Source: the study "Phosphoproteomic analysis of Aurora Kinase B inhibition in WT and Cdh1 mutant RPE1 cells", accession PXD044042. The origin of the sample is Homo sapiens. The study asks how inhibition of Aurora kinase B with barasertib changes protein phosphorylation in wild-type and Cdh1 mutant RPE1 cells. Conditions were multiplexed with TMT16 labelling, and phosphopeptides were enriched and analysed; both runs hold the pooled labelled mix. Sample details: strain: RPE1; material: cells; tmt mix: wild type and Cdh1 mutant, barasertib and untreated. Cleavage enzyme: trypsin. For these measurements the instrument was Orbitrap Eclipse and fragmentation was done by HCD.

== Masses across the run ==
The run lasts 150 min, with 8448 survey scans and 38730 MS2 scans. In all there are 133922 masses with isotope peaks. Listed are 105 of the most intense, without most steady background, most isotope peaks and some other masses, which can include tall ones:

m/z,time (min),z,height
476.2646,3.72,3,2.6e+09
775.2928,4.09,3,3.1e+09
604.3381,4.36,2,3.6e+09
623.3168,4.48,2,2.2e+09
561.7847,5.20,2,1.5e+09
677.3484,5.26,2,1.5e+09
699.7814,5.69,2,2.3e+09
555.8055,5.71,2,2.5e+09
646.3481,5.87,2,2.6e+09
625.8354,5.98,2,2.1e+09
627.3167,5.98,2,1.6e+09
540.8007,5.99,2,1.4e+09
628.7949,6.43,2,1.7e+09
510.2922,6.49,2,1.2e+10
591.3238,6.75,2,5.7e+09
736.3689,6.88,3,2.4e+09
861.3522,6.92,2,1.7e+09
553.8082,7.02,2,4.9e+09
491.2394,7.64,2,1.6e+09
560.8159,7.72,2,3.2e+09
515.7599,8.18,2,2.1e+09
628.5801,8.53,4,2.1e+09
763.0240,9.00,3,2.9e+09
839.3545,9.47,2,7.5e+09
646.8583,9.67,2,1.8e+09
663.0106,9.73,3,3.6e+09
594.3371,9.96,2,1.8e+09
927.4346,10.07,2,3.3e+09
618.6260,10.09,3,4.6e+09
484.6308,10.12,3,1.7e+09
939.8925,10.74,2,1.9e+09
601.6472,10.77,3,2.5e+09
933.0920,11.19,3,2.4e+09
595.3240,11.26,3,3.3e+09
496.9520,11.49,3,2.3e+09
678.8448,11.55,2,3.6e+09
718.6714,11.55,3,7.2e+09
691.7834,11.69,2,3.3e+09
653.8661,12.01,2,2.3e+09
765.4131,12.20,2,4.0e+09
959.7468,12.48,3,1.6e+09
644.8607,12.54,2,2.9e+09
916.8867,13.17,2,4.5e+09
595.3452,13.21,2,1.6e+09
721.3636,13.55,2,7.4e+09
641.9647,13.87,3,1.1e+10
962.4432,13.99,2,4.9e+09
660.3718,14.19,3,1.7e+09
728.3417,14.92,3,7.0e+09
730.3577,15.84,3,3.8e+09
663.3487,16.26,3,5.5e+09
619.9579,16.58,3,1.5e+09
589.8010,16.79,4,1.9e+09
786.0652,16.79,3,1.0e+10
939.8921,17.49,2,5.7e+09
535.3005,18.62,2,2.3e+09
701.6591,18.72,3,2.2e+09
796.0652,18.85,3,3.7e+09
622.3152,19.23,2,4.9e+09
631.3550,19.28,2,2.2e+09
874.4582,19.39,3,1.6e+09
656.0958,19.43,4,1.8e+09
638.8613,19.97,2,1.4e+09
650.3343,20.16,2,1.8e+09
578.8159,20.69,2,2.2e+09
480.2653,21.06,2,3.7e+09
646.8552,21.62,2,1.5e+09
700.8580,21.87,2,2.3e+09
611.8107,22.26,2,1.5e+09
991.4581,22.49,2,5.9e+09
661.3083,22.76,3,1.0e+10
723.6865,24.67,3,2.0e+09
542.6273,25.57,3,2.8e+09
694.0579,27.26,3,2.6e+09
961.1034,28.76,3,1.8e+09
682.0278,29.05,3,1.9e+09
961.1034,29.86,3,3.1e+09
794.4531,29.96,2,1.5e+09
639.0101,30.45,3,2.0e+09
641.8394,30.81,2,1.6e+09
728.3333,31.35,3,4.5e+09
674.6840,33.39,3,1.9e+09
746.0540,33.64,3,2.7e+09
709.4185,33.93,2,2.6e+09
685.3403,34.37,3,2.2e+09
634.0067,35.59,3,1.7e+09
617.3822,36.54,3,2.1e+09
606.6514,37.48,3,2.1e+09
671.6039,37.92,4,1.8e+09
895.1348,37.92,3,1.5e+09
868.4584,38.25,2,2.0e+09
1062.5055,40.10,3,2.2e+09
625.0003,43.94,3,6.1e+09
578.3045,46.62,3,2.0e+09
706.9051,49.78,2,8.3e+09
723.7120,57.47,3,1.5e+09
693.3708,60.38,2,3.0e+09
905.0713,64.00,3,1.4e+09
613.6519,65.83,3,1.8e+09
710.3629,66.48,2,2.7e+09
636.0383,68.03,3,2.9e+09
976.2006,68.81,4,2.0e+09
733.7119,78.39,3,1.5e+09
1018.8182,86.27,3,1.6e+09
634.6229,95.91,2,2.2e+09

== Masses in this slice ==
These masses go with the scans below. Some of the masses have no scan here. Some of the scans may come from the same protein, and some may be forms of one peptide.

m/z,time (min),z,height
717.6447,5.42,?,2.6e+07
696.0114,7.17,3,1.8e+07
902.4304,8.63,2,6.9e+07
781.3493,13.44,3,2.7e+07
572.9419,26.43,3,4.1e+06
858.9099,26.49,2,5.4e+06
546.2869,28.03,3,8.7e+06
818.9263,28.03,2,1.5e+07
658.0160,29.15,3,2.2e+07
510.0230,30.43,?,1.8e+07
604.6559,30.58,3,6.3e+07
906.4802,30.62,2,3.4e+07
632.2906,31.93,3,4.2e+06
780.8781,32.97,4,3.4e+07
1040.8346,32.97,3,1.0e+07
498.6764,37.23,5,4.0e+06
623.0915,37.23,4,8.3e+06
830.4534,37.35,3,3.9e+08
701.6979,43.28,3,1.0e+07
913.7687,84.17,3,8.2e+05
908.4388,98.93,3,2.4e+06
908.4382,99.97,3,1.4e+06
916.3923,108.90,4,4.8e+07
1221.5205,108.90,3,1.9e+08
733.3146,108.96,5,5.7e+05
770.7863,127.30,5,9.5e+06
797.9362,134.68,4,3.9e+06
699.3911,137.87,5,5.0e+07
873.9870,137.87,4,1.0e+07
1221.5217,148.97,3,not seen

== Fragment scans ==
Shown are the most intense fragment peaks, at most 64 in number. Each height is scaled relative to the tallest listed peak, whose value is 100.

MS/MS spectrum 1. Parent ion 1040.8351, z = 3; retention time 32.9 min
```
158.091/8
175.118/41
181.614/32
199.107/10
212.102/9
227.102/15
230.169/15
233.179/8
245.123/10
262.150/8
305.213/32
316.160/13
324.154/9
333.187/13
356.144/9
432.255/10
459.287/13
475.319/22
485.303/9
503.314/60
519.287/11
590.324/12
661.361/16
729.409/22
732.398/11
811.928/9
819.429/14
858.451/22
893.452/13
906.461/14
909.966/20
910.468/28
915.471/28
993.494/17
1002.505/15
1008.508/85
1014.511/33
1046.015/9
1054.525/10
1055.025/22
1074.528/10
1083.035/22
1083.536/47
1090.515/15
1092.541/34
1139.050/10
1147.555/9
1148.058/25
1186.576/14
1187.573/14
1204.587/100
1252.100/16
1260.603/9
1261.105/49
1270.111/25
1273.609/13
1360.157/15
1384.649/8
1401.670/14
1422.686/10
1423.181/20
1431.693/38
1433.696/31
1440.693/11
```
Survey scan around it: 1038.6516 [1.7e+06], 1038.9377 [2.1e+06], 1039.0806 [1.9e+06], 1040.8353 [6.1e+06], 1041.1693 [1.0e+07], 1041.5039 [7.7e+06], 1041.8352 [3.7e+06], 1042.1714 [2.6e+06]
Best candidate: (+304.21)-PTPEEGPPELNRQS(+79.97)PNSSSAAASVASR (prob. 99%)
From: Probable E3 ubiquitin-protein ligase IRF2BPL (IRF2BPL, Q9H1B7)
What each peak is:
| m/z | ion |
|---|---|
| 1204.587 | y13 |
| 503.314 | b2 |
| 1083.536 | y22-H3PO4++ isotope |
| 175.118 | y1 |
| 305.213 | cleaved tag |
| 915.471 | b6 |
| 910.468 | b14-H3PO4++ isotope |
| 1055.025 | y21-H3PO4++ isotope |
| 858.451 | b5 |
| 1083.035 | y22-H3PO4++ |
| 475.319 | a2 |
| 729.409 | b4 |
| 909.966 | b14-H3PO4++ |
| 993.494 | y11 |
| 661.361 | y7 |
| 1090.515 | y12-NH3 |
| 227.102 | internal-PE |
| 906.461 | y10 |
| 1401.670 | y15-H3PO4 |
| 1187.573 | y13-H2O isotope |
| 1186.576 | y13-H2O |
| 819.429 | y9 |
| 316.160 | y3-NH3 |
| 1273.609 | y14-H3PO4 |
| 333.187 | y3 |
| 590.324 | y6 |
| 732.398 | y8 |
| 519.287 | y5 |
| 199.107 | internal-TP |
| 432.255 | y4 |
| 245.123 | y2-NH3 |
| 1054.525 | y21-H3PO4++ |
| 212.102 | internal-PN |
| 324.154 | internal-PPE |
| 1147.555 | y23-H3PO4++ |
| 1260.603 | y25-H3PO4++ |
| 356.144 | internal-PEE |
| 485.303 | b2-H2O |
| 158.091 | y1-NH3 |
| 262.150 | y2 |

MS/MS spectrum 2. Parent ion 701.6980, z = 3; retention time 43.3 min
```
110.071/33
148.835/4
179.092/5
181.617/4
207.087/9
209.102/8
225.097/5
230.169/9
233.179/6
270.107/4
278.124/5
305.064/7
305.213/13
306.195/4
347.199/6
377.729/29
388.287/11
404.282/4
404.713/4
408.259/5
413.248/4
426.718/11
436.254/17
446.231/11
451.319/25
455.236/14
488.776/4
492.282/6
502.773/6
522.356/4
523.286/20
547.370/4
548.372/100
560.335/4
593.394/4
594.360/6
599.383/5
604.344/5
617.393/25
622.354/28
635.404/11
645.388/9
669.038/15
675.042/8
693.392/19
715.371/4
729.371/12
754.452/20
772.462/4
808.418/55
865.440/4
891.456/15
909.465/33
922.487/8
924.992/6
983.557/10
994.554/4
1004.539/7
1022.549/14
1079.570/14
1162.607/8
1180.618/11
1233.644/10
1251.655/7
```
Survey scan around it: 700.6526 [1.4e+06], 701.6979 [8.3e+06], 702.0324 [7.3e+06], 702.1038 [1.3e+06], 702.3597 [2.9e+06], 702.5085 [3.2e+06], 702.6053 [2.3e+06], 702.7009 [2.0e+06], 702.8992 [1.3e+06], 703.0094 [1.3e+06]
Best candidate: (+304.21)-MSVADTLGTAHS(+79.97)PK(+304.21) (prob. 99%)
From: Probable E3 ubiquitin-protein ligase IRF2BPL (IRF2BPL, Q9H1B7)
What each peak is:
| m/z | ion |
|---|---|
| 548.372 | y2 |
| 808.418 | b5 |
| 909.465 | b6 |
| 110.071 | H immonium |
| 377.729 | y4-H3PO4++ |
| 622.354 | b3 |
| 617.393 | y3-H3PO4 |
| 451.319 | y1 |
| 754.452 | y4-H3PO4 |
| 523.286 | b2 |
| 693.392 | b4 |
| 436.254 | b1 |
| 669.038 | prec-H3PO4+++ |
| 891.456 | b6-H2O |
| 1022.549 | b7 |
| 1079.570 | b8 |
| 305.213 | cleaved tag |
| 729.371 | b12-H3PO4++ |
| 1180.618 | b9 |
| 426.718 | y4++ |
| 983.557 | y7-H3PO4 |
| 1233.644 | b10-H2O |
| 1162.607 | b9-H2O |
| 209.102 | internal-AH |
| 1251.655 | b10 |
| 305.064 | internal-HS(+79.97) |
| 1004.539 | b7-H2O |
| 594.360 | a3 |
| 492.282 | y7-H3PO4++ |
| 408.259 | a1 |
| 604.344 | b3-H2O |
| 413.248 | y5-H3PO4++ |
| 715.371 | y3 |
| 994.554 | a7 |

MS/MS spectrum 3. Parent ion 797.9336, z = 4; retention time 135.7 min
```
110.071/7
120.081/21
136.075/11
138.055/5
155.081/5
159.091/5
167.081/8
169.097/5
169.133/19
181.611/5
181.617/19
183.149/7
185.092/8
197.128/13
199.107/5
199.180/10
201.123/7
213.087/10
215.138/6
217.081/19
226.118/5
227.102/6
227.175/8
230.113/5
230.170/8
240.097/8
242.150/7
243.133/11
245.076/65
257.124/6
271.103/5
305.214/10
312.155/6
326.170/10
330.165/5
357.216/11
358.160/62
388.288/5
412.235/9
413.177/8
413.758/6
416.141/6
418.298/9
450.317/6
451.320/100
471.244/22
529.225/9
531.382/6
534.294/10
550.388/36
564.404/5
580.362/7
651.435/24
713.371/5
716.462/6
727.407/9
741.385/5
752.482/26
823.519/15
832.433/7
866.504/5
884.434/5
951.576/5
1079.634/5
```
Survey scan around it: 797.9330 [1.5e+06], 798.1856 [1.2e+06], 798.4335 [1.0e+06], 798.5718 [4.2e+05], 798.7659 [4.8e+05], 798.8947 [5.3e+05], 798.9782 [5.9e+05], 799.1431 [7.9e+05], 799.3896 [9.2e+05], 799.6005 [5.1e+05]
Best candidate: DELILEGNDIELVSNSAALIQQATTVK(+304.21) (prob. 90%)
From: Large ribosomal subunit protein uL6 (RPL9, P32969)
What each peak is:
| m/z | ion |
|---|---|
| 451.320 | y1 |
| 245.076 | b2 |
| 358.160 | b3 |
| 550.388 | y2 |
| 752.482 | y4 |
| 651.435 | y3 |
| 471.244 | b4 |
| 217.081 | a2 |
| 823.519 | y5 |
| 243.133 | internal-EL |
| 305.214 | cleaved tag |
| 199.180 | internal-LI-CO |
| 227.175 | internal-LI |
| 242.150 | internal-IQ |
| 201.123 | internal-TV |
| 215.138 | internal-EL-CO |
| 257.124 | internal-QQ |
| 416.141 | internal-EGND |
| 713.371 | b6 |
| 1079.634 | y7 |
| 230.113 | internal-SAA |
| 884.434 | b8 |
| 951.576 | y6 |
| 330.165 | a3 |

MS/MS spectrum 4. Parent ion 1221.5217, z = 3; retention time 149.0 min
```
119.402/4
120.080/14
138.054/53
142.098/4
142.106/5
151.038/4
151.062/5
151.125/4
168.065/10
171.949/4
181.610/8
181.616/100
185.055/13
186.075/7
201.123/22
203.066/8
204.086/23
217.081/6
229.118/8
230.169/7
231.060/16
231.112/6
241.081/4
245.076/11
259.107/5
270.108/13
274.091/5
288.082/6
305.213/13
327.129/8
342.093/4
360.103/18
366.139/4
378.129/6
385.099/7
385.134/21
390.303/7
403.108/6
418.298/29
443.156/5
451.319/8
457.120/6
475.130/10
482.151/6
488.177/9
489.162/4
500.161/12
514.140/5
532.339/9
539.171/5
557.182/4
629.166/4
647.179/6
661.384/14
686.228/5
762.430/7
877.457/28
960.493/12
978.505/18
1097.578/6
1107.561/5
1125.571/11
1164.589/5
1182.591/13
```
Best candidate: (+304.21)-INETDTFGPGDDDEIQFDDIGDDDEDIDDI (prob. 90%)
From: Eukaryotic translation initiation factor 1A, Y-chromosomal (EIF1AY, O14602) (or a close relative)
What each peak is:
| m/z | ion |
|---|---|
| 418.298 | b1 |
| 877.457 | b5 |
| 385.134 | internal-PGDD |
| 978.505 | b6 |
| 360.103 | internal-DDE |
| 120.080 | F immonium |
| 661.384 | b3 |
| 1182.591 | b8 |
| 270.108 | internal-PGD |
| 305.213 | cleaved tag |
| 960.493 | b6-H2O |
| 500.161 | internal-PGDDD |
| 1125.571 | b7 |
| 475.130 | internal-DDDE |
| 532.339 | b2 |
| 229.118 | y2-H2O |
| 327.129 | internal-GPGD |
| 762.430 | b4 |
| 390.303 | a1 |
| 403.108 | internal-GDDD |
| 378.129 | internal-FDD |
| 1097.578 | a7 |
| 288.082 | internal-GDD |
| 1107.561 | b7-H2O |
| 1164.589 | b8-H2O |
| 342.093 | internal-DDE-H2O |

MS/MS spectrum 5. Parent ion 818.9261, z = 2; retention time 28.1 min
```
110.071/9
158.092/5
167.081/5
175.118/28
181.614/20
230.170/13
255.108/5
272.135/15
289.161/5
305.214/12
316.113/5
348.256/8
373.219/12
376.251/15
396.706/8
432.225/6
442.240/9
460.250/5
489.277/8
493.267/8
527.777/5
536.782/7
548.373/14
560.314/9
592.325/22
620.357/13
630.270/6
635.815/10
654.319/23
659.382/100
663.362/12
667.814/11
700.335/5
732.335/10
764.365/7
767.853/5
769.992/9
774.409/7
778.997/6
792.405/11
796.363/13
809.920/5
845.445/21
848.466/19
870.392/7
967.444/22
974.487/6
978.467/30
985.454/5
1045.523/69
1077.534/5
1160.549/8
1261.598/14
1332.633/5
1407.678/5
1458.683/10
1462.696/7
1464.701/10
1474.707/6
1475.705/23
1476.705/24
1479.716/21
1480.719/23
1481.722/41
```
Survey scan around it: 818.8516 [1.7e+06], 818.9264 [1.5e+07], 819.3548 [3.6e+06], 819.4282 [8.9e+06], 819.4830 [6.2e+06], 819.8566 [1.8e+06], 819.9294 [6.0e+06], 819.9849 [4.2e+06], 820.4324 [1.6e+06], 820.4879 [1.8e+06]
Best candidate: (+304.21)-ATDAEADVASLNR (prob. 99%)
From: Isoform 3 of Tropomyosin alpha-1 chain (TPM1, P09493-3) (or a close relative)
What each peak is:
| m/z | ion |
|---|---|
| 659.382 | y6 |
| 1045.523 | y10 |
| 978.467 | b7 |
| 175.118 | y1 |
| 592.325 | b3 |
| 845.445 | y8 |
| 376.251 | b1 |
| 272.135 | y2-NH3 |
| 1261.598 | y12 |
| 663.362 | b4 |
| 305.214 | cleaved tag |
| 792.405 | b5 |
| 560.314 | y5 |
| 1160.549 | y11 |
| 348.256 | a1 |
| 489.277 | y4 |
| 774.409 | y7 |
| 974.487 | y9 |
| 809.920 | prec-H2O++ |
| 1077.534 | b8 |
| 289.161 | y2 |
| 316.113 | internal-DAE |
| 158.092 | y1-NH3 |

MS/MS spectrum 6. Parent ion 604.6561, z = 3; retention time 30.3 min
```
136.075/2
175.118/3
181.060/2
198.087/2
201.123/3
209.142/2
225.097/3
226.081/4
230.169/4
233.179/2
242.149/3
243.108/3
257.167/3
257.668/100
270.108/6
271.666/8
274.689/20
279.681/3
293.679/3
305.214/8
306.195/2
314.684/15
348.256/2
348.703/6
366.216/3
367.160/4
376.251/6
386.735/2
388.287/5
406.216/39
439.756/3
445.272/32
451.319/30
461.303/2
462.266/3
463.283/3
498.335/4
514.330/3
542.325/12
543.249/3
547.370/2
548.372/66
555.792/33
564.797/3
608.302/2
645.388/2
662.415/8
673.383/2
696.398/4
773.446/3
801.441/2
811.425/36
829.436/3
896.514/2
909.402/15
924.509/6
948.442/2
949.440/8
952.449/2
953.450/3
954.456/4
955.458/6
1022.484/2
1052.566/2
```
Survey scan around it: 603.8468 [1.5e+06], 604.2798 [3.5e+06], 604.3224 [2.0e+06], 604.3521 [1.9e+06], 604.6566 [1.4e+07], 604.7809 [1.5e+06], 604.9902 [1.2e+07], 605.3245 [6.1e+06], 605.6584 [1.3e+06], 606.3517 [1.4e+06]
Best candidate: (+304.21)-AS(+79.97)PPGDLQNPK(+304.21) (prob. 99%)
From: DNA fragmentation factor subunit alpha (DFFA, O00273)
What each peak is:
| m/z | ion |
|---|---|
| 548.372 | y2 |
| 811.425 | b6-H3PO4 |
| 445.272 | b2-H3PO4 |
| 451.319 | y1 |
| 274.689 | y2++ |
| 909.402 | b6 |
| 542.325 | b3-H3PO4 |
| 662.415 | y3 |
| 305.214 | cleaved tag |
| 270.108 | internal-PGD |
| 376.251 | b1 |
| 924.509 | b7-H3PO4 |
| 367.160 | internal-PPGD |
| 696.398 | b5-H3PO4 |
| 773.446 | y4-NH3 |
| 543.249 | b2 |
| 242.149 | internal-LQ |
| 243.108 | internal-QN |
| 348.256 | a1 |
| 645.388 | y3-NH3 |
| 1022.484 | b7 |
| 1052.566 | b8-H3PO4 |
| 608.302 | internal-PPGDLQ |

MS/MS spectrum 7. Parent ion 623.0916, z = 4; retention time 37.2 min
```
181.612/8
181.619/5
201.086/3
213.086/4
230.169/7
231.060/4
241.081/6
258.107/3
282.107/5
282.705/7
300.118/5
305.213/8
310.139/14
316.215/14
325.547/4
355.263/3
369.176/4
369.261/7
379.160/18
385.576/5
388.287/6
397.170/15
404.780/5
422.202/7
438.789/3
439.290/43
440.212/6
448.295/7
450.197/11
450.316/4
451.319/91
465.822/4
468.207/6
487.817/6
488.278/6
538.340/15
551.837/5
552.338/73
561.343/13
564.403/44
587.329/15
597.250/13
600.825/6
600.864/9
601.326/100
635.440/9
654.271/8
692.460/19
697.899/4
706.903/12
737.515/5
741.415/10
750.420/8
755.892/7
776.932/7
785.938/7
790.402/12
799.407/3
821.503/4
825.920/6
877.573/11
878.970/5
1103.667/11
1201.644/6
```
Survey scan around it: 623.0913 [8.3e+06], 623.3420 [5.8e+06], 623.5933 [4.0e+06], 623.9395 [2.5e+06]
Best candidate: (+304.21)-K(+304.21)AS(+79.97)PEPPDSAEGALK(+304.21) (prob. 99%)
From: Probable E3 ubiquitin-protein ligase IRF2BPL (IRF2BPL, Q9H1B7)
What each peak is:
| m/z | ion |
|---|---|
| 601.326 | b5++ |
| 451.319 | y1 |
| 552.338 | b5-H3PO4++ |
| 564.403 | y2 |
| 439.290 | b3-H3PO4++ |
| 692.460 | y4 |
| 397.170 | internal-PPDS |
| 587.329 | y9-H2O++ |
| 310.139 | internal-PPD |
| 597.250 | internal-PPDSAE |
| 790.402 | b9-H2O++ |
| 706.903 | b8-H3PO4++ |
| 877.573 | b3-H3PO4 |
| 1103.667 | b5-H3PO4 |
| 600.864 | b6-H3PO4++ |
| 635.440 | y3 |
| 750.420 | b9-H3PO4++ |
| 305.213 | cleaved tag |
| 755.892 | b8++ |
| 369.261 | b1++ |
| 282.705 | y2++ |
| 785.938 | b10-H3PO4++ |
| 468.207 | internal-PPDSA |
| 488.278 | b3++ |
| 487.817 | b4-H3PO4++ |
| 1201.644 | b5 |
| 825.920 | b10-H2O++ |
| 404.780 | b2++ |
| 878.970 | b12-H3PO4++ |
| 282.107 | internal-PDS-H2O |
| 737.515 | b1 |
| 300.118 | internal-PDS |
| 213.086 | internal-PD |
| 821.503 | y5 |
| 799.407 | b9++ |
| 201.086 | internal-AE |
| 258.107 | internal-AEG |

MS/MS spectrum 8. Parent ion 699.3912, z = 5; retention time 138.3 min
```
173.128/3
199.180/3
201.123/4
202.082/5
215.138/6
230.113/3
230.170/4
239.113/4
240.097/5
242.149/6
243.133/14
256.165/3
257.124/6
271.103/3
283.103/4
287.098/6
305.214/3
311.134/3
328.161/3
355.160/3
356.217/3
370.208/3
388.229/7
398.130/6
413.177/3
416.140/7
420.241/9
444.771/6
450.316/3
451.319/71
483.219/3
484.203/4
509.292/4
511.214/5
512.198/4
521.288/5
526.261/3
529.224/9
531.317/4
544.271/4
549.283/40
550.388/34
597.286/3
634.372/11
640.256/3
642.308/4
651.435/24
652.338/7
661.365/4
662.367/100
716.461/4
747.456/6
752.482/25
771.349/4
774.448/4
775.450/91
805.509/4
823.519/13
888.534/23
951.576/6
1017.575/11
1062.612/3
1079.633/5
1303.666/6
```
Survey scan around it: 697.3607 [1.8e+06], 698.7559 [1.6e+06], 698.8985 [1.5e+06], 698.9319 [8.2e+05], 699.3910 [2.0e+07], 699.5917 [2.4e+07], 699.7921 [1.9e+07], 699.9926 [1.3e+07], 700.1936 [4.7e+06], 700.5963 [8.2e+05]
Relative to scan 3, this peptide measures about 304.21 Da heavier. The peaks in common include that scan's y1, y2, y3, y4, y5, y6 and y7. Shifted by that mass: scan 3's b2 to 549.283, b3 to 662.367, b4 to 775.450, b6 to 1017.575.
Best candidate: (+304.21)-DELILEGNDIELVSNSAALIQQATTVK(+304.21) (prob. 99%)
From: Large ribosomal subunit protein uL6 (RPL9, P32969)
What each peak is:
| m/z | ion |
|---|---|
| 662.367 | b3 |
| 775.450 | b4 |
| 451.319 | y1 |
| 549.283 | b2 |
| 550.388 | y2 |
| 752.482 | y4 |
| 651.435 | y3 |
| 888.534 | b5 |
| 243.133 | internal-EL |
| 823.519 | y5 |
| 634.372 | a3 |
| 1017.575 | b6 |
| 420.241 | b1 |
| 416.140 | internal-EGND |
| 287.098 | internal-GND |
| 747.456 | a4 |
| 242.149 | internal-IQ |
| 257.124 | internal-QQ |
| 951.576 | y6 |
| 215.138 | internal-EL-CO |
| 1303.666 | b9 |
| 202.082 | internal-SN |
| 521.288 | a2 |
| 1079.633 | y7 |
| 805.509 | y5-H2O |
| 531.317 | y7-H2O++ |
| 201.123 | internal-TV |
| 370.208 | internal-IQQ |
| 173.128 | internal-TV-CO |
| 1062.612 | y7-NH3 |
| 256.165 | internal-AAL |
| 328.161 | internal-QQA |
| 230.113 | internal-SAA |
| 356.217 | internal-ELI |
| 305.214 | cleaved tag |

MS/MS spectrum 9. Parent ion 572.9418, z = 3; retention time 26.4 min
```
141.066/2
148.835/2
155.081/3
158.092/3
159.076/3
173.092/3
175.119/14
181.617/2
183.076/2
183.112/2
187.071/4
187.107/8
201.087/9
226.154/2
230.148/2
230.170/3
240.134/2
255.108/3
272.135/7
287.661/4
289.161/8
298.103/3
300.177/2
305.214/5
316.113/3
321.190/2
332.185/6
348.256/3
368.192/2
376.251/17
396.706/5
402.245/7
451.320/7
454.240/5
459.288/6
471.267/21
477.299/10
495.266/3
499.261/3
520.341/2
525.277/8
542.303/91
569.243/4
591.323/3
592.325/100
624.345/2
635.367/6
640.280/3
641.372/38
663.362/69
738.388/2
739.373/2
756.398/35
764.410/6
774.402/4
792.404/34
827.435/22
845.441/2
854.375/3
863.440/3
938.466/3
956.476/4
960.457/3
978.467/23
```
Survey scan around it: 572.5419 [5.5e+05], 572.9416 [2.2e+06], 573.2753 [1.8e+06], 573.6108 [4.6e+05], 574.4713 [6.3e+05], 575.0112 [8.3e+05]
Compared with scan 5, the neutral mass is about 79.97 Da heavier. Recurring here: that scan's b1, b3, b4, b5, b7, y1 and y2. Shifted by that mass: that scan's y4 to 569.243, y5 to 640.280, y7 to 854.375.
Best candidate: (+304.21)-ATDAEADVAS(+79.97)LNR (prob. 99%)
From: Isoform 3 of Tropomyosin alpha-1 chain (TPM1, P09493-3) (or a close relative)
What each peak is:
| m/z | ion |
|---|---|
| 592.325 | b3 |
| 542.303 | y5-H3PO4 |
| 663.362 | b4 |
| 641.372 | y6-H3PO4 |
| 756.398 | y7-H3PO4 |
| 792.404 | b5 |
| 978.467 | b7 |
| 827.435 | y8-H3PO4 |
| 471.267 | y4-H3PO4 |
| 376.251 | b1 |
| 175.119 | y1 |
| 477.299 | b2 |
| 201.087 | internal-AE |
| 289.161 | y2 |
| 272.135 | y2-NH3 |
| 402.245 | y3 |
| 764.410 | a5 |
| 635.367 | a4 |
| 459.288 | b2-H2O |
| 305.214 | cleaved tag |
| 569.243 | y4 |
| 956.476 | y9-H3PO4 |
| 187.071 | internal-DA |
| 863.440 | b6 |
| 298.103 | internal-DAE-H2O |
| 159.076 | internal-DA-CO |
| 173.092 | internal-AE-CO |
| 348.256 | a1 |
| 158.092 | y1-NH3 |
| 960.457 | b7-H2O |
| 640.280 | y5 |
| 854.375 | y7 |
| 316.113 | internal-DAE |
| 183.076 | internal-AE-H2O |
| 321.190 | y6-H3PO4++ |

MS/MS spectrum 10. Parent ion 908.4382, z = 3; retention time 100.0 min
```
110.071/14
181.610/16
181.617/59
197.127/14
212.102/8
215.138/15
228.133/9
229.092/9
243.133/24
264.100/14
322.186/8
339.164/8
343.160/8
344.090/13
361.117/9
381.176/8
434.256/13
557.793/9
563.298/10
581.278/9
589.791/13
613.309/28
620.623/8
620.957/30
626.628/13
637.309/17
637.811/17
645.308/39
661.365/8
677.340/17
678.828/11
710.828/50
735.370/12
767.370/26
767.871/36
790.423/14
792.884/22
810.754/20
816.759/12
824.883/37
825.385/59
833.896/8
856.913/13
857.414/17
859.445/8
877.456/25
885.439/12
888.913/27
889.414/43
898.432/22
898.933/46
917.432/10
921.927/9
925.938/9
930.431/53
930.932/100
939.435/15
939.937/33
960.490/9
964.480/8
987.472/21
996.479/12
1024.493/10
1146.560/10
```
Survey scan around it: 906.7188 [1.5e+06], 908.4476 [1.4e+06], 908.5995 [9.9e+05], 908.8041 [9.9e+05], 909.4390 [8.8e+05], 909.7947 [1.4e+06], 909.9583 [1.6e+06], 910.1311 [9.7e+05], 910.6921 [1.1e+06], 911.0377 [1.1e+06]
Best candidate: (+304.21)-EENLSM(+15.99)HQMLDQTLLELNNM (prob. 99%)
From: Isoform 3 of Tropomyosin alpha-1 chain (TPM1, P09493-3) (or a close relative)
What each peak is:
| m/z | ion |
|---|---|
| 930.932 | b13-NH3++ |
| 825.385 | b11++ isotope |
| 930.431 | b13-H2O++ |
| 710.828 | b9++ |
| 889.414 | b12++ isotope |
| 645.308 | b8++ |
| 824.883 | b11++ |
| 767.871 | b10++ isotope |
| 888.913 | b12++ |
| 767.370 | b10++ |
| 877.456 | b5 |
| 987.472 | b14-NH3++ |
| 677.340 | b3 |
| 939.435 | b13++ |
| 110.071 | H immonium |
| 790.423 | b4 |
| 264.100 | y2 |
| 434.256 | b1 |
| 563.298 | b2 |
| 1024.493 | b6 |
| 581.278 | b7++ |
| 361.117 | y3-NH3 |
| 960.490 | b6-CH4SO |
| 859.445 | b5-H2O |

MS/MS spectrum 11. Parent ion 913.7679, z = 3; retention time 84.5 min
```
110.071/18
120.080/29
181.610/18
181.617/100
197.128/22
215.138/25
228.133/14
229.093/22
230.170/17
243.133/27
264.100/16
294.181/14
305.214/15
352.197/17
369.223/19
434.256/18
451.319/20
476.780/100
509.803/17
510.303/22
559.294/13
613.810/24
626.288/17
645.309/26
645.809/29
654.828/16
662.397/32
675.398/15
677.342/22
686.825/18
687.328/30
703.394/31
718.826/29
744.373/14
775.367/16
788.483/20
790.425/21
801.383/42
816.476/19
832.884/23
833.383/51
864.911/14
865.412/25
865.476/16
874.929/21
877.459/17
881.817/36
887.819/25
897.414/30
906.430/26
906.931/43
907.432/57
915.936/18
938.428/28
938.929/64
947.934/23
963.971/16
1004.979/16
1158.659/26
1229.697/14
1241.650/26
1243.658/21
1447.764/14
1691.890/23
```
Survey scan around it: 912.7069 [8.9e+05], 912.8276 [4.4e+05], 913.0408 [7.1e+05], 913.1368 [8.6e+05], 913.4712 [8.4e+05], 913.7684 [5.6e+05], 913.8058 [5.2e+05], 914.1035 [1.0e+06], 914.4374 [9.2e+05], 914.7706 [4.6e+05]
Against scan 10, the neutral mass is about 15.99 Da heavier. The peaks in common include that scan's b1, b3, b4, b5, b8++ and y2. Moved by the same mass, divided by the ion's charge: that scan's b9++ to 718.826, b10++ to 775.367, b11++ to 832.884.
Best candidate: (+304.21)-EENLSM(+15.99)HQM(+15.99)LDQTLLELNNM (prob. 90%)
From: Isoform 3 of Tropomyosin alpha-1 chain (TPM1, P09493-3) (or a close relative)
What each peak is:
| m/z | ion |
|---|---|
| 938.929 | b13-NH3++ |
| 645.809 | b8++ isotope |
| 718.826 | b9++ |
| 938.428 | b13-H2O++ |
| 645.309 | b8++ |
| 832.884 | b11++ |
| 677.342 | b3 |
| 790.425 | b4 |
| 110.071 | H immonium |
| 434.256 | b1 |
| 877.459 | b5 |
| 264.100 | y2 |
| 775.367 | b10++ |
| 305.214 | cleaved tag |

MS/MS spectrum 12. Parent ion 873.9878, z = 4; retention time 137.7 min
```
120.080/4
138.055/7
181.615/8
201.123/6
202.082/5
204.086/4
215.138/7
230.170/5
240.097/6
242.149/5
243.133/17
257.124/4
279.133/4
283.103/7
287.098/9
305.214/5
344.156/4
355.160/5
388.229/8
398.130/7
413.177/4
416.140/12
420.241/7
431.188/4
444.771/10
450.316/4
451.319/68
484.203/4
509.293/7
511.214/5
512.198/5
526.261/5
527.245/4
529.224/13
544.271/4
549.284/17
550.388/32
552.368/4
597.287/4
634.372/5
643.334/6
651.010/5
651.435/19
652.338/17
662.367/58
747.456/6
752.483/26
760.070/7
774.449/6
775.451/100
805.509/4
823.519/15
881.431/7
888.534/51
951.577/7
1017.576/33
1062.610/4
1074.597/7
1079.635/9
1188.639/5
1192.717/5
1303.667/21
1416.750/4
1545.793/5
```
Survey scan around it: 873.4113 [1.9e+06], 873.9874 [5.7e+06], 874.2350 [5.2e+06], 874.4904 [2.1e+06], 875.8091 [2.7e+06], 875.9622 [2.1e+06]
The same neutral mass as scan 8, at another charge. Recurring here: scan 8's b9, y1, y2, y3, y4, y5, y6 and y7.
Best candidate: (+304.21)-DELILEGNDIELVSNSAALIQQATTVK(+304.21) (prob. 99%)
From: Large ribosomal subunit protein uL6 (RPL9, P32969)
What each peak is:
| m/z | ion |
|---|---|
| 775.451 | b4 |
| 451.319 | y1 |
| 662.367 | b3 |
| 888.534 | b5 |
| 1017.576 | b6 |
| 550.388 | y2 |
| 752.483 | y4 |
| 1303.667 | b9 |
| 651.435 | y3 |
| 243.133 | internal-EL |
| 549.284 | b2 |
| 823.519 | y5 |
| 416.140 | internal-EGND |
| 287.098 | internal-GND |
| 1079.635 | y7 |
| 215.138 | internal-EL-CO |
| 420.241 | b1 |
| 951.577 | y6 |
| 1074.597 | b7 |
| 201.123 | internal-TV |
| 747.456 | a4 |
| 1188.639 | b8 |
| 242.149 | internal-IQ |
| 634.372 | a3 |
| 1192.717 | y8 |
| 202.082 | internal-SN |
| 1545.793 | b11 |
| 305.214 | cleaved tag |
| 257.124 | internal-QQ |
| 1062.610 | y7-NH3 |
| 805.509 | y5-H2O |
| 344.156 | internal-NSAA |
| 1416.750 | b10 |

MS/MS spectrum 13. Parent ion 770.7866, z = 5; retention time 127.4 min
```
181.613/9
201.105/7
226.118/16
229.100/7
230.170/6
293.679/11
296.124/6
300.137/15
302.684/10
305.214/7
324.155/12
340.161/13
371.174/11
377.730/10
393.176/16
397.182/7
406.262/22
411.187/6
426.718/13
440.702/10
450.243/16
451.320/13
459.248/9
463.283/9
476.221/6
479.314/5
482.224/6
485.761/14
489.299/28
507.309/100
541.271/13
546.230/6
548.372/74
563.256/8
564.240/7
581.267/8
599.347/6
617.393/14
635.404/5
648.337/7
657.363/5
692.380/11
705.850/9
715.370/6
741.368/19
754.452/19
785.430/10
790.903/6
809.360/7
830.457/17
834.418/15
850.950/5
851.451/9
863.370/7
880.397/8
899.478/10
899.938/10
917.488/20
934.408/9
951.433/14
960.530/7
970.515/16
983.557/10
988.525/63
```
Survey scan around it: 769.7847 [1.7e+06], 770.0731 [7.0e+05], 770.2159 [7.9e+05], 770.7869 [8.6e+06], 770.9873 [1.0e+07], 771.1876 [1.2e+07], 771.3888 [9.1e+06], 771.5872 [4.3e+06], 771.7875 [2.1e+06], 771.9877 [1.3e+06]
Relative to scan 2, the neutral mass is about 1746.82 Da heavier. The peaks in common include scan 2's y1, y2, y3 and y4++.
Best candidate: (+304.21)-TTPPESAPQNGPSPMAALMSVADTLGTAHS(+79.97)PK(+304.21) (prob. 99%)
From: Probable E3 ubiquitin-protein ligase IRF2BPL (IRF2BPL, Q9H1B7)
What each peak is:
| m/z | ion |
|---|---|
| 507.309 | b2 |
| 548.372 | y2 |
| 988.525 | b7 |
| 489.299 | b2-H2O |
| 406.262 | b1 |
| 917.488 | b6 |
| 741.368 | y11++ |
| 754.452 | y4-H3PO4 |
| 830.457 | b5 |
| 226.118 | internal-PQ |
| 970.515 | b7-H2O |
| 300.137 | internal-PMA |
| 834.418 | y13++ |
| 617.393 | y3-H3PO4 |
| 340.161 | internal-PQN |
| 426.718 | y4++ |
| 451.320 | y1 |
| 541.271 | y7++ |
| 324.155 | internal-PPE |
| 692.380 | y11-H3PO4++ |
| 371.174 | internal-PMAA |
| 983.557 | y7-H3PO4 |
| 785.430 | y13-H3PO4++ |
| 899.478 | b6-H2O |
| 899.938 | y14++ |
| 377.730 | y4-H3PO4++ |
| 705.850 | y10++ |
| 851.451 | y14-H3PO4++ isotope |
| 581.267 | internal-PQNGPS |
| 960.530 | a7 |
| 648.337 | y9++ |
| 229.100 | internal-PM |
| 201.105 | internal-PM-CO |
| 305.214 | cleaved tag |
| 397.182 | internal-PQNG |
| 482.224 | internal-PPESA |
| 790.903 | y12++ |
| 411.187 | internal-PPES |
| 715.370 | y3 |
| 599.347 | y9-H3PO4++ |
| 479.314 | a2 |
| 850.950 | y14-H3PO4++ |

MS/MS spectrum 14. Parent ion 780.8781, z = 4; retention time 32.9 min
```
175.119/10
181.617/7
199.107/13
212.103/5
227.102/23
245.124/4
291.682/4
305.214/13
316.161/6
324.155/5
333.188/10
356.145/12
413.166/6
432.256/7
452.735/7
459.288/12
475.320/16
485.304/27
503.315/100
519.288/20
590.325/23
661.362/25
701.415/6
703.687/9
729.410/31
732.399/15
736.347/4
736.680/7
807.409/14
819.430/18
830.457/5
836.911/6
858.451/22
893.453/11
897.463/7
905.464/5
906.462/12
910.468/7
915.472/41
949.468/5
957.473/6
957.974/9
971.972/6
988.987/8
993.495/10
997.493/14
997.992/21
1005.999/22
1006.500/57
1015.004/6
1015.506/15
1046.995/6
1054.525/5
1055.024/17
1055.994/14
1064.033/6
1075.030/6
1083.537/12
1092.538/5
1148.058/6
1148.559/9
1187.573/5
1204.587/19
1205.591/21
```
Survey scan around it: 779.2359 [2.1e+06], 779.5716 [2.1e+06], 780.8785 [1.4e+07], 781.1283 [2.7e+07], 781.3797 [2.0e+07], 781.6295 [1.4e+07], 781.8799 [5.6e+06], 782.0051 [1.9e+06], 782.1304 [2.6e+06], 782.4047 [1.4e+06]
Same neutral mass as scan 1, in a different charge state and at about the same time. Recurring here: that scan's y5, y6, y7, y8, y9, y10, y11 and y13.
Best candidate: (+304.21)-PTPEEGPPELNRQS(+79.97)PNSSSAAASVASR (prob. 99%)
From: Probable E3 ubiquitin-protein ligase IRF2BPL (IRF2BPL, Q9H1B7)
What each peak is:
| m/z | ion |
|---|---|
| 503.315 | b2 |
| 915.472 | b6 |
| 729.410 | b4 |
| 485.304 | b2-H2O |
| 661.362 | y7 |
| 227.102 | internal-PE |
| 590.325 | y6 |
| 858.451 | b5 |
| 1005.999 | y20-H3PO4++ |
| 1205.591 | y13 isotope |
| 519.288 | y5 |
| 1204.587 | y13 |
| 819.430 | y9 |
| 475.320 | a2 |
| 1015.506 | b16-H3PO4++ |
| 732.399 | y8 |
| 1055.994 | b16-NH3++ |
| 305.214 | cleaved tag |
| 199.107 | internal-TP |
| 906.462 | y10 |
| 356.145 | internal-PEE |
| 175.119 | y1 |
| 333.188 | y3 |
| 993.495 | y11 |
| 957.974 | y19-H3PO4++ isotope |
| 432.256 | y4 |
| 897.463 | b6-H2O |
| 957.473 | y19-H3PO4++ |
| 701.415 | a4 |
| 413.166 | internal-PEEG |
| 316.161 | y3-NH3 |
| 1054.525 | y21-H3PO4++ |
| 324.155 | internal-PPE |
| 830.457 | a5 |
| 1187.573 | y13-NH3 |
| 212.103 | internal-PN |
| 245.124 | y2-NH3 |

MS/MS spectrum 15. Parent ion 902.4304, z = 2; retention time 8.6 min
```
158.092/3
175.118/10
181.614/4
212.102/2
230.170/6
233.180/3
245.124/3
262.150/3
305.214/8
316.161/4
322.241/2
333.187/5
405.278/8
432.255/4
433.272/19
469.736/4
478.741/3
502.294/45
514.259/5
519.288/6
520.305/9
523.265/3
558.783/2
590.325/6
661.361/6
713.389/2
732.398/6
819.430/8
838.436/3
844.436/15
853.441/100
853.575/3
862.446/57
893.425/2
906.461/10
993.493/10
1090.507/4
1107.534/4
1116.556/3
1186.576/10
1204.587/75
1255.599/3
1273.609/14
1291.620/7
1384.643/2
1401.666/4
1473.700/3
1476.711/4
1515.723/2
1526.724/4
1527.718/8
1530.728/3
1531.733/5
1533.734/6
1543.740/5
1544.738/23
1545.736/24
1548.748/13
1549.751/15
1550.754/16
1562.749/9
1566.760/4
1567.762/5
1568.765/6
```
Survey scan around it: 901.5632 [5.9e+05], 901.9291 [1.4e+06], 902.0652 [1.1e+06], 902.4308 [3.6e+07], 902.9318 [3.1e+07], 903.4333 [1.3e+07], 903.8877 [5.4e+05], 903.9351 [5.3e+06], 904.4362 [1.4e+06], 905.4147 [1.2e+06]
Relative to scan 14, the neutral mass is about 1316.64 Da lighter. The peaks in common include scan 14's y5, y6, y7, y8, y9, y10, y11 and y13.
Best candidate: (+304.21)-QS(+79.97)PNSSSAAASVASR (prob. 99%)
From: Probable E3 ubiquitin-protein ligase IRF2BPL (IRF2BPL, Q9H1B7)
What each peak is:
| m/z | ion |
|---|---|
| 853.441 | prec-H3PO4++ |
| 1204.587 | y13 |
| 502.294 | b2-H3PO4 |
| 433.272 | b1 |
| 1273.609 | y14-H3PO4 |
| 1186.576 | y13-H2O |
| 175.118 | y1 |
| 993.493 | y11 |
| 906.461 | y10 |
| 405.278 | a1 |
| 305.214 | cleaved tag |
| 819.430 | y9 |
| 732.398 | y8 |
| 519.288 | y5 |
| 590.325 | y6 |
| 661.361 | y7 |
| 333.187 | y3 |
| 316.161 | y3-NH3 |
| 1107.534 | y12 |
| 1090.507 | y12-NH3 |
| 432.255 | y4 |
| 245.124 | y2-NH3 |
| 1116.556 | b9-H3PO4 |
| 262.150 | y2 |
| 158.092 | y1-NH3 |
| 893.425 | prec-H2O++ |
| 212.102 | internal-PN |
| 713.389 | b4-H3PO4 |

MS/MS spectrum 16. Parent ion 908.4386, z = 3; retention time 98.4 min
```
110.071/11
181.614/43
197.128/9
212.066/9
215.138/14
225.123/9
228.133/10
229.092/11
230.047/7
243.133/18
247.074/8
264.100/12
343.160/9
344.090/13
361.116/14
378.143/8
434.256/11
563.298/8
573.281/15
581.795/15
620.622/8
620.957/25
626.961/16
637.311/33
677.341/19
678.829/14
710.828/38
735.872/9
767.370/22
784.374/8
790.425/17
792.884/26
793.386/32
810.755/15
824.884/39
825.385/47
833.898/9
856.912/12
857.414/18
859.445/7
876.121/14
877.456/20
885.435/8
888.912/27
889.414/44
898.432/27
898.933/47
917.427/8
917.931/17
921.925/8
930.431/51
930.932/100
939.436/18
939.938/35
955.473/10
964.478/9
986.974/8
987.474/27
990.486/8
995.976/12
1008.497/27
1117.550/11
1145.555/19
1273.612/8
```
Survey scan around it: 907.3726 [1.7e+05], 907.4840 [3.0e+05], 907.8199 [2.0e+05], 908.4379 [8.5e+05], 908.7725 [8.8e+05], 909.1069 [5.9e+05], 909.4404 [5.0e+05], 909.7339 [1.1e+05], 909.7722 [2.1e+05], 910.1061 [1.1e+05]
The same precursor as scan 10, but 2 min earlier. A modification may sit on another residue here, which would move the fragments between the two sites. Recurring here: that scan's b4, b5, b9++, b10++, b11++, b12++, b13++ and y2.
Best candidate: (+304.21)-EENLSMHQM(+15.99)LDQTLLELNNM (prob. 99%)
From: Isoform 3 of Tropomyosin alpha-1 chain (TPM1, P09493-3) (or a close relative)
What each peak is:
| m/z | ion |
|---|---|
| 930.932 | b13-H2O++ isotope |
| 930.431 | b13-H2O++ |
| 825.385 | b11++ isotope |
| 889.414 | b12++ isotope |
| 824.884 | b11++ |
| 710.828 | b9++ |
| 939.938 | b13++ isotope |
| 637.311 | b8++ |
| 1008.497 | b6 |
| 987.474 | b14-NH3++ |
| 888.912 | b12++ |
| 767.370 | b10++ |
| 877.456 | b5 |
| 677.341 | b3 |
| 1145.555 | b7 |
| 243.133 | internal-LE |
| 939.436 | b13++ |
| 790.425 | b4 |
| 573.281 | b7++ |
| 361.116 | y3-NH3 |
| 215.138 | internal-TL |
| 995.976 | b14++ |
| 264.100 | y2 |
| 110.071 | H immonium |
| 434.256 | b1 |
| 229.092 | internal-NN |
| 228.133 | internal-NL |
| 197.128 | internal-TL-H2O |
| 225.123 | internal-LE-H2O |
| 990.486 | b6-H2O |
| 247.074 | y2-NH3 |
| 563.298 | b2 |
| 986.974 | b14-H2O++ |
| 378.143 | y3 |
| 1273.612 | b8 |
| 859.445 | b5-H2O |

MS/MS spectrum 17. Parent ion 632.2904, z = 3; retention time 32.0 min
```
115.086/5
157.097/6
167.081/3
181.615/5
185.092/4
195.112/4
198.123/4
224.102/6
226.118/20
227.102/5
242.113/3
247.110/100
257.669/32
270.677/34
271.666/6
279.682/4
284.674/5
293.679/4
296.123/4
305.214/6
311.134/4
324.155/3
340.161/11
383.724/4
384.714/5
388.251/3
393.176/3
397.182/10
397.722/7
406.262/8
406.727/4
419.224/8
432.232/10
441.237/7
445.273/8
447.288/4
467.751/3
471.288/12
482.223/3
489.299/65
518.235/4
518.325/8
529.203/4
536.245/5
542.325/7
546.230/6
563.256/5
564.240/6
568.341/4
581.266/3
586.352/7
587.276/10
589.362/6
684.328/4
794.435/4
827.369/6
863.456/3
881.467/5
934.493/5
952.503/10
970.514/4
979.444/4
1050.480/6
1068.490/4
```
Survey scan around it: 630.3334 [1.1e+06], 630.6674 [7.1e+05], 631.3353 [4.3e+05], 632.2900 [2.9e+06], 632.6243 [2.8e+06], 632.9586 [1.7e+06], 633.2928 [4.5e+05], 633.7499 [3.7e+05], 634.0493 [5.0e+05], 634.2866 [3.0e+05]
Best candidate: (+304.21)-TT(+79.97)PPESAPQNGPSPM (prob. 80%)
From: Probable E3 ubiquitin-protein ligase IRF2BPL (IRF2BPL, Q9H1B7), if the peptide is right
What each peak is:
| m/z | ion |
|---|---|
| 247.110 | y2 |
| 489.299 | b2-H3PO4 |
| 340.161 | internal-PQN |
| 397.182 | internal-PQNG |
| 587.276 | b2 |
| 406.262 | b1 |
| 586.352 | b3-H3PO4 |
| 1050.480 | b7-H2O |
| 827.369 | y8 |
| 224.102 | internal-GPS-H2O |
| 305.214 | cleaved tag |
| 684.328 | b3 |
| 979.444 | b6-H2O |
| 1068.490 | b7 |
| 970.514 | b7-H3PO4 |
| 482.223 | internal-PPESA |
| 324.155 | internal-PPE |
| 242.113 | internal-GPS |
| 581.266 | internal-PQNGPS |

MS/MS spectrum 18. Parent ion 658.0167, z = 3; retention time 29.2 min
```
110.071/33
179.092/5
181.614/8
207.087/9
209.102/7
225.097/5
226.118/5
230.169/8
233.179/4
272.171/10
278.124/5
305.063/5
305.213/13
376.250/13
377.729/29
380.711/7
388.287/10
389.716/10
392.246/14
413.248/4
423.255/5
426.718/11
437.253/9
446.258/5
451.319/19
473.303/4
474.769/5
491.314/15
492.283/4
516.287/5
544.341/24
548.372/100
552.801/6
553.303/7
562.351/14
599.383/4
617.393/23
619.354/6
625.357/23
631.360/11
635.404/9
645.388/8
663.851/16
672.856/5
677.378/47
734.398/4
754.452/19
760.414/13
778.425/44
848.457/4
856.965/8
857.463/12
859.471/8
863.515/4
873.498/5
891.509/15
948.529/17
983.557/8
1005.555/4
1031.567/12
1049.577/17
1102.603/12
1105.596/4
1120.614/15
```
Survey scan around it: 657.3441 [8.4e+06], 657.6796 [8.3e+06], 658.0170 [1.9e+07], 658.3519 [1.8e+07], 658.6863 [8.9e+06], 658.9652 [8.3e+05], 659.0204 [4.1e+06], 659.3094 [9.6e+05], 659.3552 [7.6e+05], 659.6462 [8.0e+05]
Compared with scan 2, this peptide measures about 131.04 Da lighter. Recurring here: that scan's y1, y2 and y4++. Shifted by that mass: that scan's b2 to 392.246 (b1 here), b3 to 491.314 (b2 here), b4 to 562.351 (b3 here), b5 to 677.378 (b4 here), b6 to 778.425 (b5 here).
Best candidate: (+304.21)-SVADTLGTAHS(+79.97)PK(+304.21) (prob. 99%)
From: Probable E3 ubiquitin-protein ligase IRF2BPL (IRF2BPL, Q9H1B7)
What each peak is:
| m/z | ion |
|---|---|
| 548.372 | y2 |
| 677.378 | b4 |
| 778.425 | b5 |
| 110.071 | H immonium |
| 377.729 | y4-H3PO4++ |
| 544.341 | b3-H2O |
| 617.393 | y3-H3PO4 |
| 625.357 | prec-H3PO4+++ |
| 451.319 | y1 |
| 754.452 | y4-H3PO4 |
| 948.529 | b7 |
| 1049.577 | b8 |
| 663.851 | b11-H3PO4++ |
| 491.314 | b2 |
| 1120.614 | b9 |
| 891.509 | b6 |
| 392.246 | b1 |
| 562.351 | b3 |
| 760.414 | b5-H2O |
| 305.213 | cleaved tag |
| 1031.567 | b8-H2O |
| 1102.603 | b9-H2O |
| 426.718 | y4++ |
| 983.557 | y7-H3PO4 |
| 209.102 | internal-AH |
| 305.063 | internal-HS(+79.97) |
| 873.498 | b6-H2O |
| 473.303 | b2-H2O |
| 492.283 | y7-H3PO4++ |
| 413.248 | y5-H3PO4++ |
| 863.515 | a6 |

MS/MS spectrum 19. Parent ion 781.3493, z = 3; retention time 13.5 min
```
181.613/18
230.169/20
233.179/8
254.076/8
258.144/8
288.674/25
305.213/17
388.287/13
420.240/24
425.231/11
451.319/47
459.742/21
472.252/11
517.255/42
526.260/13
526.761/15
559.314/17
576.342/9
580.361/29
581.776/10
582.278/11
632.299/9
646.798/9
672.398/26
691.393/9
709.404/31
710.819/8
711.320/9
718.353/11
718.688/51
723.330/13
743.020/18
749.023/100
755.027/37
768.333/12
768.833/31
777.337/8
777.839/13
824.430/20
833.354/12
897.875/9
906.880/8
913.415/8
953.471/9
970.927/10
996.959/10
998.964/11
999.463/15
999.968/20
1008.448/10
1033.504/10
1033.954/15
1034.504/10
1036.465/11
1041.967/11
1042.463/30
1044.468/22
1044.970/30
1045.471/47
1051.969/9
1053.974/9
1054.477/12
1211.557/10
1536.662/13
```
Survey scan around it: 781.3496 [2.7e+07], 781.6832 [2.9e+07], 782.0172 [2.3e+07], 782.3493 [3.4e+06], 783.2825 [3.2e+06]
Best candidate: (+304.21)-DRIC(+57.02)S(+79.97)DEEEDEEK(+304.21) (prob. 99%)
From: Ubinuclein-1 (UBN1, Q9NPG3)
What each peak is:
| m/z | ion |
|---|---|
| 451.319 | y1 |
| 517.255 | b6-H3PO4++ |
| 709.404 | y3 |
| 580.361 | y2 |
| 672.398 | b3-NH3 |
| 288.674 | b2++ |
| 420.240 | b1 |
| 459.742 | b5-H3PO4++ |
| 824.430 | y4 |
| 305.213 | cleaved tag |
| 559.314 | b2-NH3 |
| 768.333 | b10-H3PO4++ |
| 425.231 | b4++ |
| 582.278 | b7-H3PO4++ isotope |
| 581.776 | b7-H3PO4++ |
| 1034.504 | b6-H3PO4 isotope |
| 1211.557 | y7 |
| 1033.504 | b6-H3PO4 |
| 691.393 | y3-H2O |
| 576.342 | b2 |
| 711.320 | b9-H3PO4++ isotope |
| 953.471 | y5 |
| 710.819 | b9-H3PO4++ |

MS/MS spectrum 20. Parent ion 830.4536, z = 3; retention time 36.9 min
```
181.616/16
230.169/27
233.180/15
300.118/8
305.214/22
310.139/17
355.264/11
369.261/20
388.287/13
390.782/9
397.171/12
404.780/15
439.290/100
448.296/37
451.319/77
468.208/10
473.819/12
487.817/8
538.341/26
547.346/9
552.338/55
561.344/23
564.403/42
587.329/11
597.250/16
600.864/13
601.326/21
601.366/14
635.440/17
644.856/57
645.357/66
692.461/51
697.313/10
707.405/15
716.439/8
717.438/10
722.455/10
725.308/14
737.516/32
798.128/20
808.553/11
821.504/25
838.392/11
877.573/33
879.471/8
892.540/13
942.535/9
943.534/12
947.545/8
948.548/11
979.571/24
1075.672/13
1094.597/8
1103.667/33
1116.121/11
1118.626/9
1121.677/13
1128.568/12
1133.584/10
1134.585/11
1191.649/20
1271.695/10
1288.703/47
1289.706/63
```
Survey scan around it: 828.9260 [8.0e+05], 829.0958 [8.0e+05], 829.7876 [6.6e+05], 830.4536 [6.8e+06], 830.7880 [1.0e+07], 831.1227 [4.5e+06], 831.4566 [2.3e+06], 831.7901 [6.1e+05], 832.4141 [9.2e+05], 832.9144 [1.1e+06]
The same neutral mass as scan 7, in a different charge state and at about the same time. Recurring here: scan 7's b1++, b2++, b5++, y1, y2, y3, y4 and y5.
Best candidate: (+304.21)-K(+304.21)AS(+79.97)PEPPDSAEGALK(+304.21) (prob. 99%)
From: Probable E3 ubiquitin-protein ligase IRF2BPL (IRF2BPL, Q9H1B7)
What each peak is:
| m/z | ion |
|---|---|
| 439.290 | b3-H3PO4++ |
| 451.319 | y1 |
| 645.357 | y10++ isotope |
| 1289.706 | y10 isotope |
| 644.856 | y10++ |
| 552.338 | b5-H3PO4++ |
| 692.461 | y4 |
| 1288.703 | y10 |
| 564.403 | y2 |
| 1103.667 | b5-H3PO4 |
| 877.573 | b3-H3PO4 |
| 737.516 | b1 |
| 821.504 | y5 |
| 979.571 | y7 |
| 305.214 | cleaved tag |
| 601.326 | b5++ |
| 1191.649 | y9 |
| 369.261 | b1++ |
| 310.139 | internal-PPD |
| 635.440 | y3 |
| 597.250 | internal-PPDSAE |
| 404.780 | b2++ |
| 601.366 | b6-H3PO4++ isotope |
| 600.864 | b6-H3PO4++ |
| 892.540 | y6 |
| 397.171 | internal-PPDS |
| 587.329 | y9-H2O++ |
| 808.553 | b2 |
| 468.208 | internal-PPDSA |
| 487.817 | b4-H3PO4++ |
| 300.118 | internal-PDS |
| 1094.597 | y8 |

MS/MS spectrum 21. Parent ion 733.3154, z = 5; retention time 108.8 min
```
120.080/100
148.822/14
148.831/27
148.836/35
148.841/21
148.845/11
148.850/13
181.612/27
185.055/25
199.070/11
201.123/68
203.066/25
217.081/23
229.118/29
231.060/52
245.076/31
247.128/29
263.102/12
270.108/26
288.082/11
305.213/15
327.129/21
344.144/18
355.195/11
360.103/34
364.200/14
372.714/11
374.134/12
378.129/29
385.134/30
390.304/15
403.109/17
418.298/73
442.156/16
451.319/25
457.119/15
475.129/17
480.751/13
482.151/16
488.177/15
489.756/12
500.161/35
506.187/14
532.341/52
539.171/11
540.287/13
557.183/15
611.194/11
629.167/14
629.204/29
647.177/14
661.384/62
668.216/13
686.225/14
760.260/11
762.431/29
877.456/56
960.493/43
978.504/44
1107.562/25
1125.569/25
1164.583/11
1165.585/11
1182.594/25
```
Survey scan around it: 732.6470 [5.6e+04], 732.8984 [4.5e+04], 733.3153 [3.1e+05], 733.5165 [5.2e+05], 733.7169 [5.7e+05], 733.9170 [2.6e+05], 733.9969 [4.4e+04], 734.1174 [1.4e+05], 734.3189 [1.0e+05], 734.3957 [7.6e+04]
The same neutral mass as scan 4, at another charge, but 40 min earlier. The peaks in common include that scan's b1, b2, b3, b4, b5, b6, b7 and b8.
Best candidate: (+304.21)-INETDTFGPGDDDEIQFDDIGDDDEDIDDI (prob. 90%)
From: Eukaryotic translation initiation factor 1A, Y-chromosomal (EIF1AY, O14602) (or a close relative)
What each peak is:
| m/z | ion |
|---|---|
| 120.080 | F immonium |
| 418.298 | b1 |
| 661.384 | b3 |
| 877.456 | b5 |
| 532.341 | b2 |
| 231.060 | internal-DD |
| 978.504 | b6 |
| 960.493 | b6-H2O |
| 500.161 | internal-PGDDD |
| 360.103 | internal-DDE |
| 245.076 | internal-DE |
| 385.134 | internal-PGDD |
| 247.128 | y2 |
| 629.204 | internal-PGDDDE |
| 762.431 | b4 |
| 229.118 | y2-H2O |
| 378.129 | internal-FDD |
| 270.108 | internal-PGD |
| 203.066 | internal-DD-CO |
| 1182.594 | b8 |
| 1125.569 | b7 |
| 1107.562 | b7-H2O |
| 217.081 | internal-TD |
| 327.129 | internal-GPGD |
| 344.144 | y3-H2O |
| 403.109 | internal-GDDD |
| 475.129 | internal-DDDE |
| 390.304 | a1 |
| 305.213 | cleaved tag |
| 506.187 | internal-QFDD |
| 263.102 | internal-FD |
| 288.082 | internal-GDD |
| 1165.585 | b8-H2O isotope |
| 1164.583 | b8-H2O |
| 199.070 | internal-TD-H2O |

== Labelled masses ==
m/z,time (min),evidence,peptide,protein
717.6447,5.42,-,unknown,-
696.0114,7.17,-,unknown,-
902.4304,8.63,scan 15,(+304.21)-QS(+79.97)PNSSSAAASVASR,IRF2BPL
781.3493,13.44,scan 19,(+304.21)-DRIC(+57.02)S(+79.97)DEEEDEEK(+304.21),UBN1
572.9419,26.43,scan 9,(+304.21)-ATDAEADVAS(+79.97)LNR,TPM1 (or a close relative)
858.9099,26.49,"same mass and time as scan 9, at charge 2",(+304.21)-ATDAEADVAS(+79.97)LNR,TPM1 (or a close relative)
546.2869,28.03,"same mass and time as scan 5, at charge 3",(+304.21)-ATDAEADVASLNR,TPM1 (or a close relative)
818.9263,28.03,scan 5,(+304.21)-ATDAEADVASLNR,TPM1 (or a close relative)
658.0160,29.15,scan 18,(+304.21)-SVADTLGTAHS(+79.97)PK(+304.21),IRF2BPL
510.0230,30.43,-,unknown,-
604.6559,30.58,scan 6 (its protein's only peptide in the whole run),(+304.21)-AS(+79.97)PPGDLQNPK(+304.21),DFFA (rests on one peptide)
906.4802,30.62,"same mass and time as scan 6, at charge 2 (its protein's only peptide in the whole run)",(+304.21)-AS(+79.97)PPGDLQNPK(+304.21),DFFA (rests on one peptide)
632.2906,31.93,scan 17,(+304.21)-TT(+79.97)PPESAPQNGPSPM (uncertain),"IRF2BPL, if the peptide is right"
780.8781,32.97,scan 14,(+304.21)-PTPEEGPPELNRQS(+79.97)PNSSSAAASVASR,IRF2BPL
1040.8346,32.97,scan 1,(+304.21)-PTPEEGPPELNRQS(+79.97)PNSSSAAASVASR,IRF2BPL
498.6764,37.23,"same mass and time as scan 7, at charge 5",(+304.21)-K(+304.21)AS(+79.97)PEPPDSAEGALK(+304.21),IRF2BPL
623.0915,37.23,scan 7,(+304.21)-K(+304.21)AS(+79.97)PEPPDSAEGALK(+304.21),IRF2BPL
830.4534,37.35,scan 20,(+304.21)-K(+304.21)AS(+79.97)PEPPDSAEGALK(+304.21),IRF2BPL
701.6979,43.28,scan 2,(+304.21)-MSVADTLGTAHS(+79.97)PK(+304.21),IRF2BPL
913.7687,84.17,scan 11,(+304.21)-EENLSM(+15.99)HQM(+15.99)LDQTLLELNNM,TPM1 (or a close relative)
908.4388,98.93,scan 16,(+304.21)-EENLSMHQM(+15.99)LDQTLLELNNM,TPM1 (or a close relative)
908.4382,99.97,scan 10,(+304.21)-EENLSM(+15.99)HQMLDQTLLELNNM,TPM1 (or a close relative)
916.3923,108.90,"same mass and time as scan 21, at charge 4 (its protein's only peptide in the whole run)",(+304.21)-INETDTFGPGDDDEIQFDDIGDDDEDIDDI,EIF1AY (or a close relative) (rests on one peptide)
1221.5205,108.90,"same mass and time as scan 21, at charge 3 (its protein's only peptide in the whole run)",(+304.21)-INETDTFGPGDDDEIQFDDIGDDDEDIDDI,EIF1AY (or a close relative) (rests on one peptide)
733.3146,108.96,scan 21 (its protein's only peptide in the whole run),(+304.21)-INETDTFGPGDDDEIQFDDIGDDDEDIDDI,EIF1AY (or a close relative) (rests on one peptide)
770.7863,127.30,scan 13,(+304.21)-TTPPESAPQNGPSPMAALMSVADTLGTAHS(+79.97)PK(+304.21),IRF2BPL
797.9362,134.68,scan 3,DELILEGNDIELVSNSAALIQQATTVK(+304.21),RPL9
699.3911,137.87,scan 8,(+304.21)-DELILEGNDIELVSNSAALIQQATTVK(+304.21),RPL9
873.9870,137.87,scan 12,(+304.21)-DELILEGNDIELVSNSAALIQQATTVK(+304.21),RPL9
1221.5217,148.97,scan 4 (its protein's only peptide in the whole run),(+304.21)-INETDTFGPGDDDEIQFDDIGDDDEDIDDI,EIF1AY (or a close relative) (rests on one peptide)

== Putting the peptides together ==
- Scans 1, 2, 7, 13, 14, 15, 18 and 20: 6 peptides of Probable E3 ubiquitin-protein ligase IRF2BPL (IRF2BPL, Q9H1B7). These scans cover residues 202-228, 545-559 and 610-641 of its 796 residues. Scan 17 may belong here too.
- Scans 5, 9, 10, 11 and 16: 2 peptides of Isoform 3 of Tropomyosin alpha-1 chain (TPM1, P09493-3). These scans cover residues 78-90 and 265-284 of its 284 residues. Each could also come from a close relative.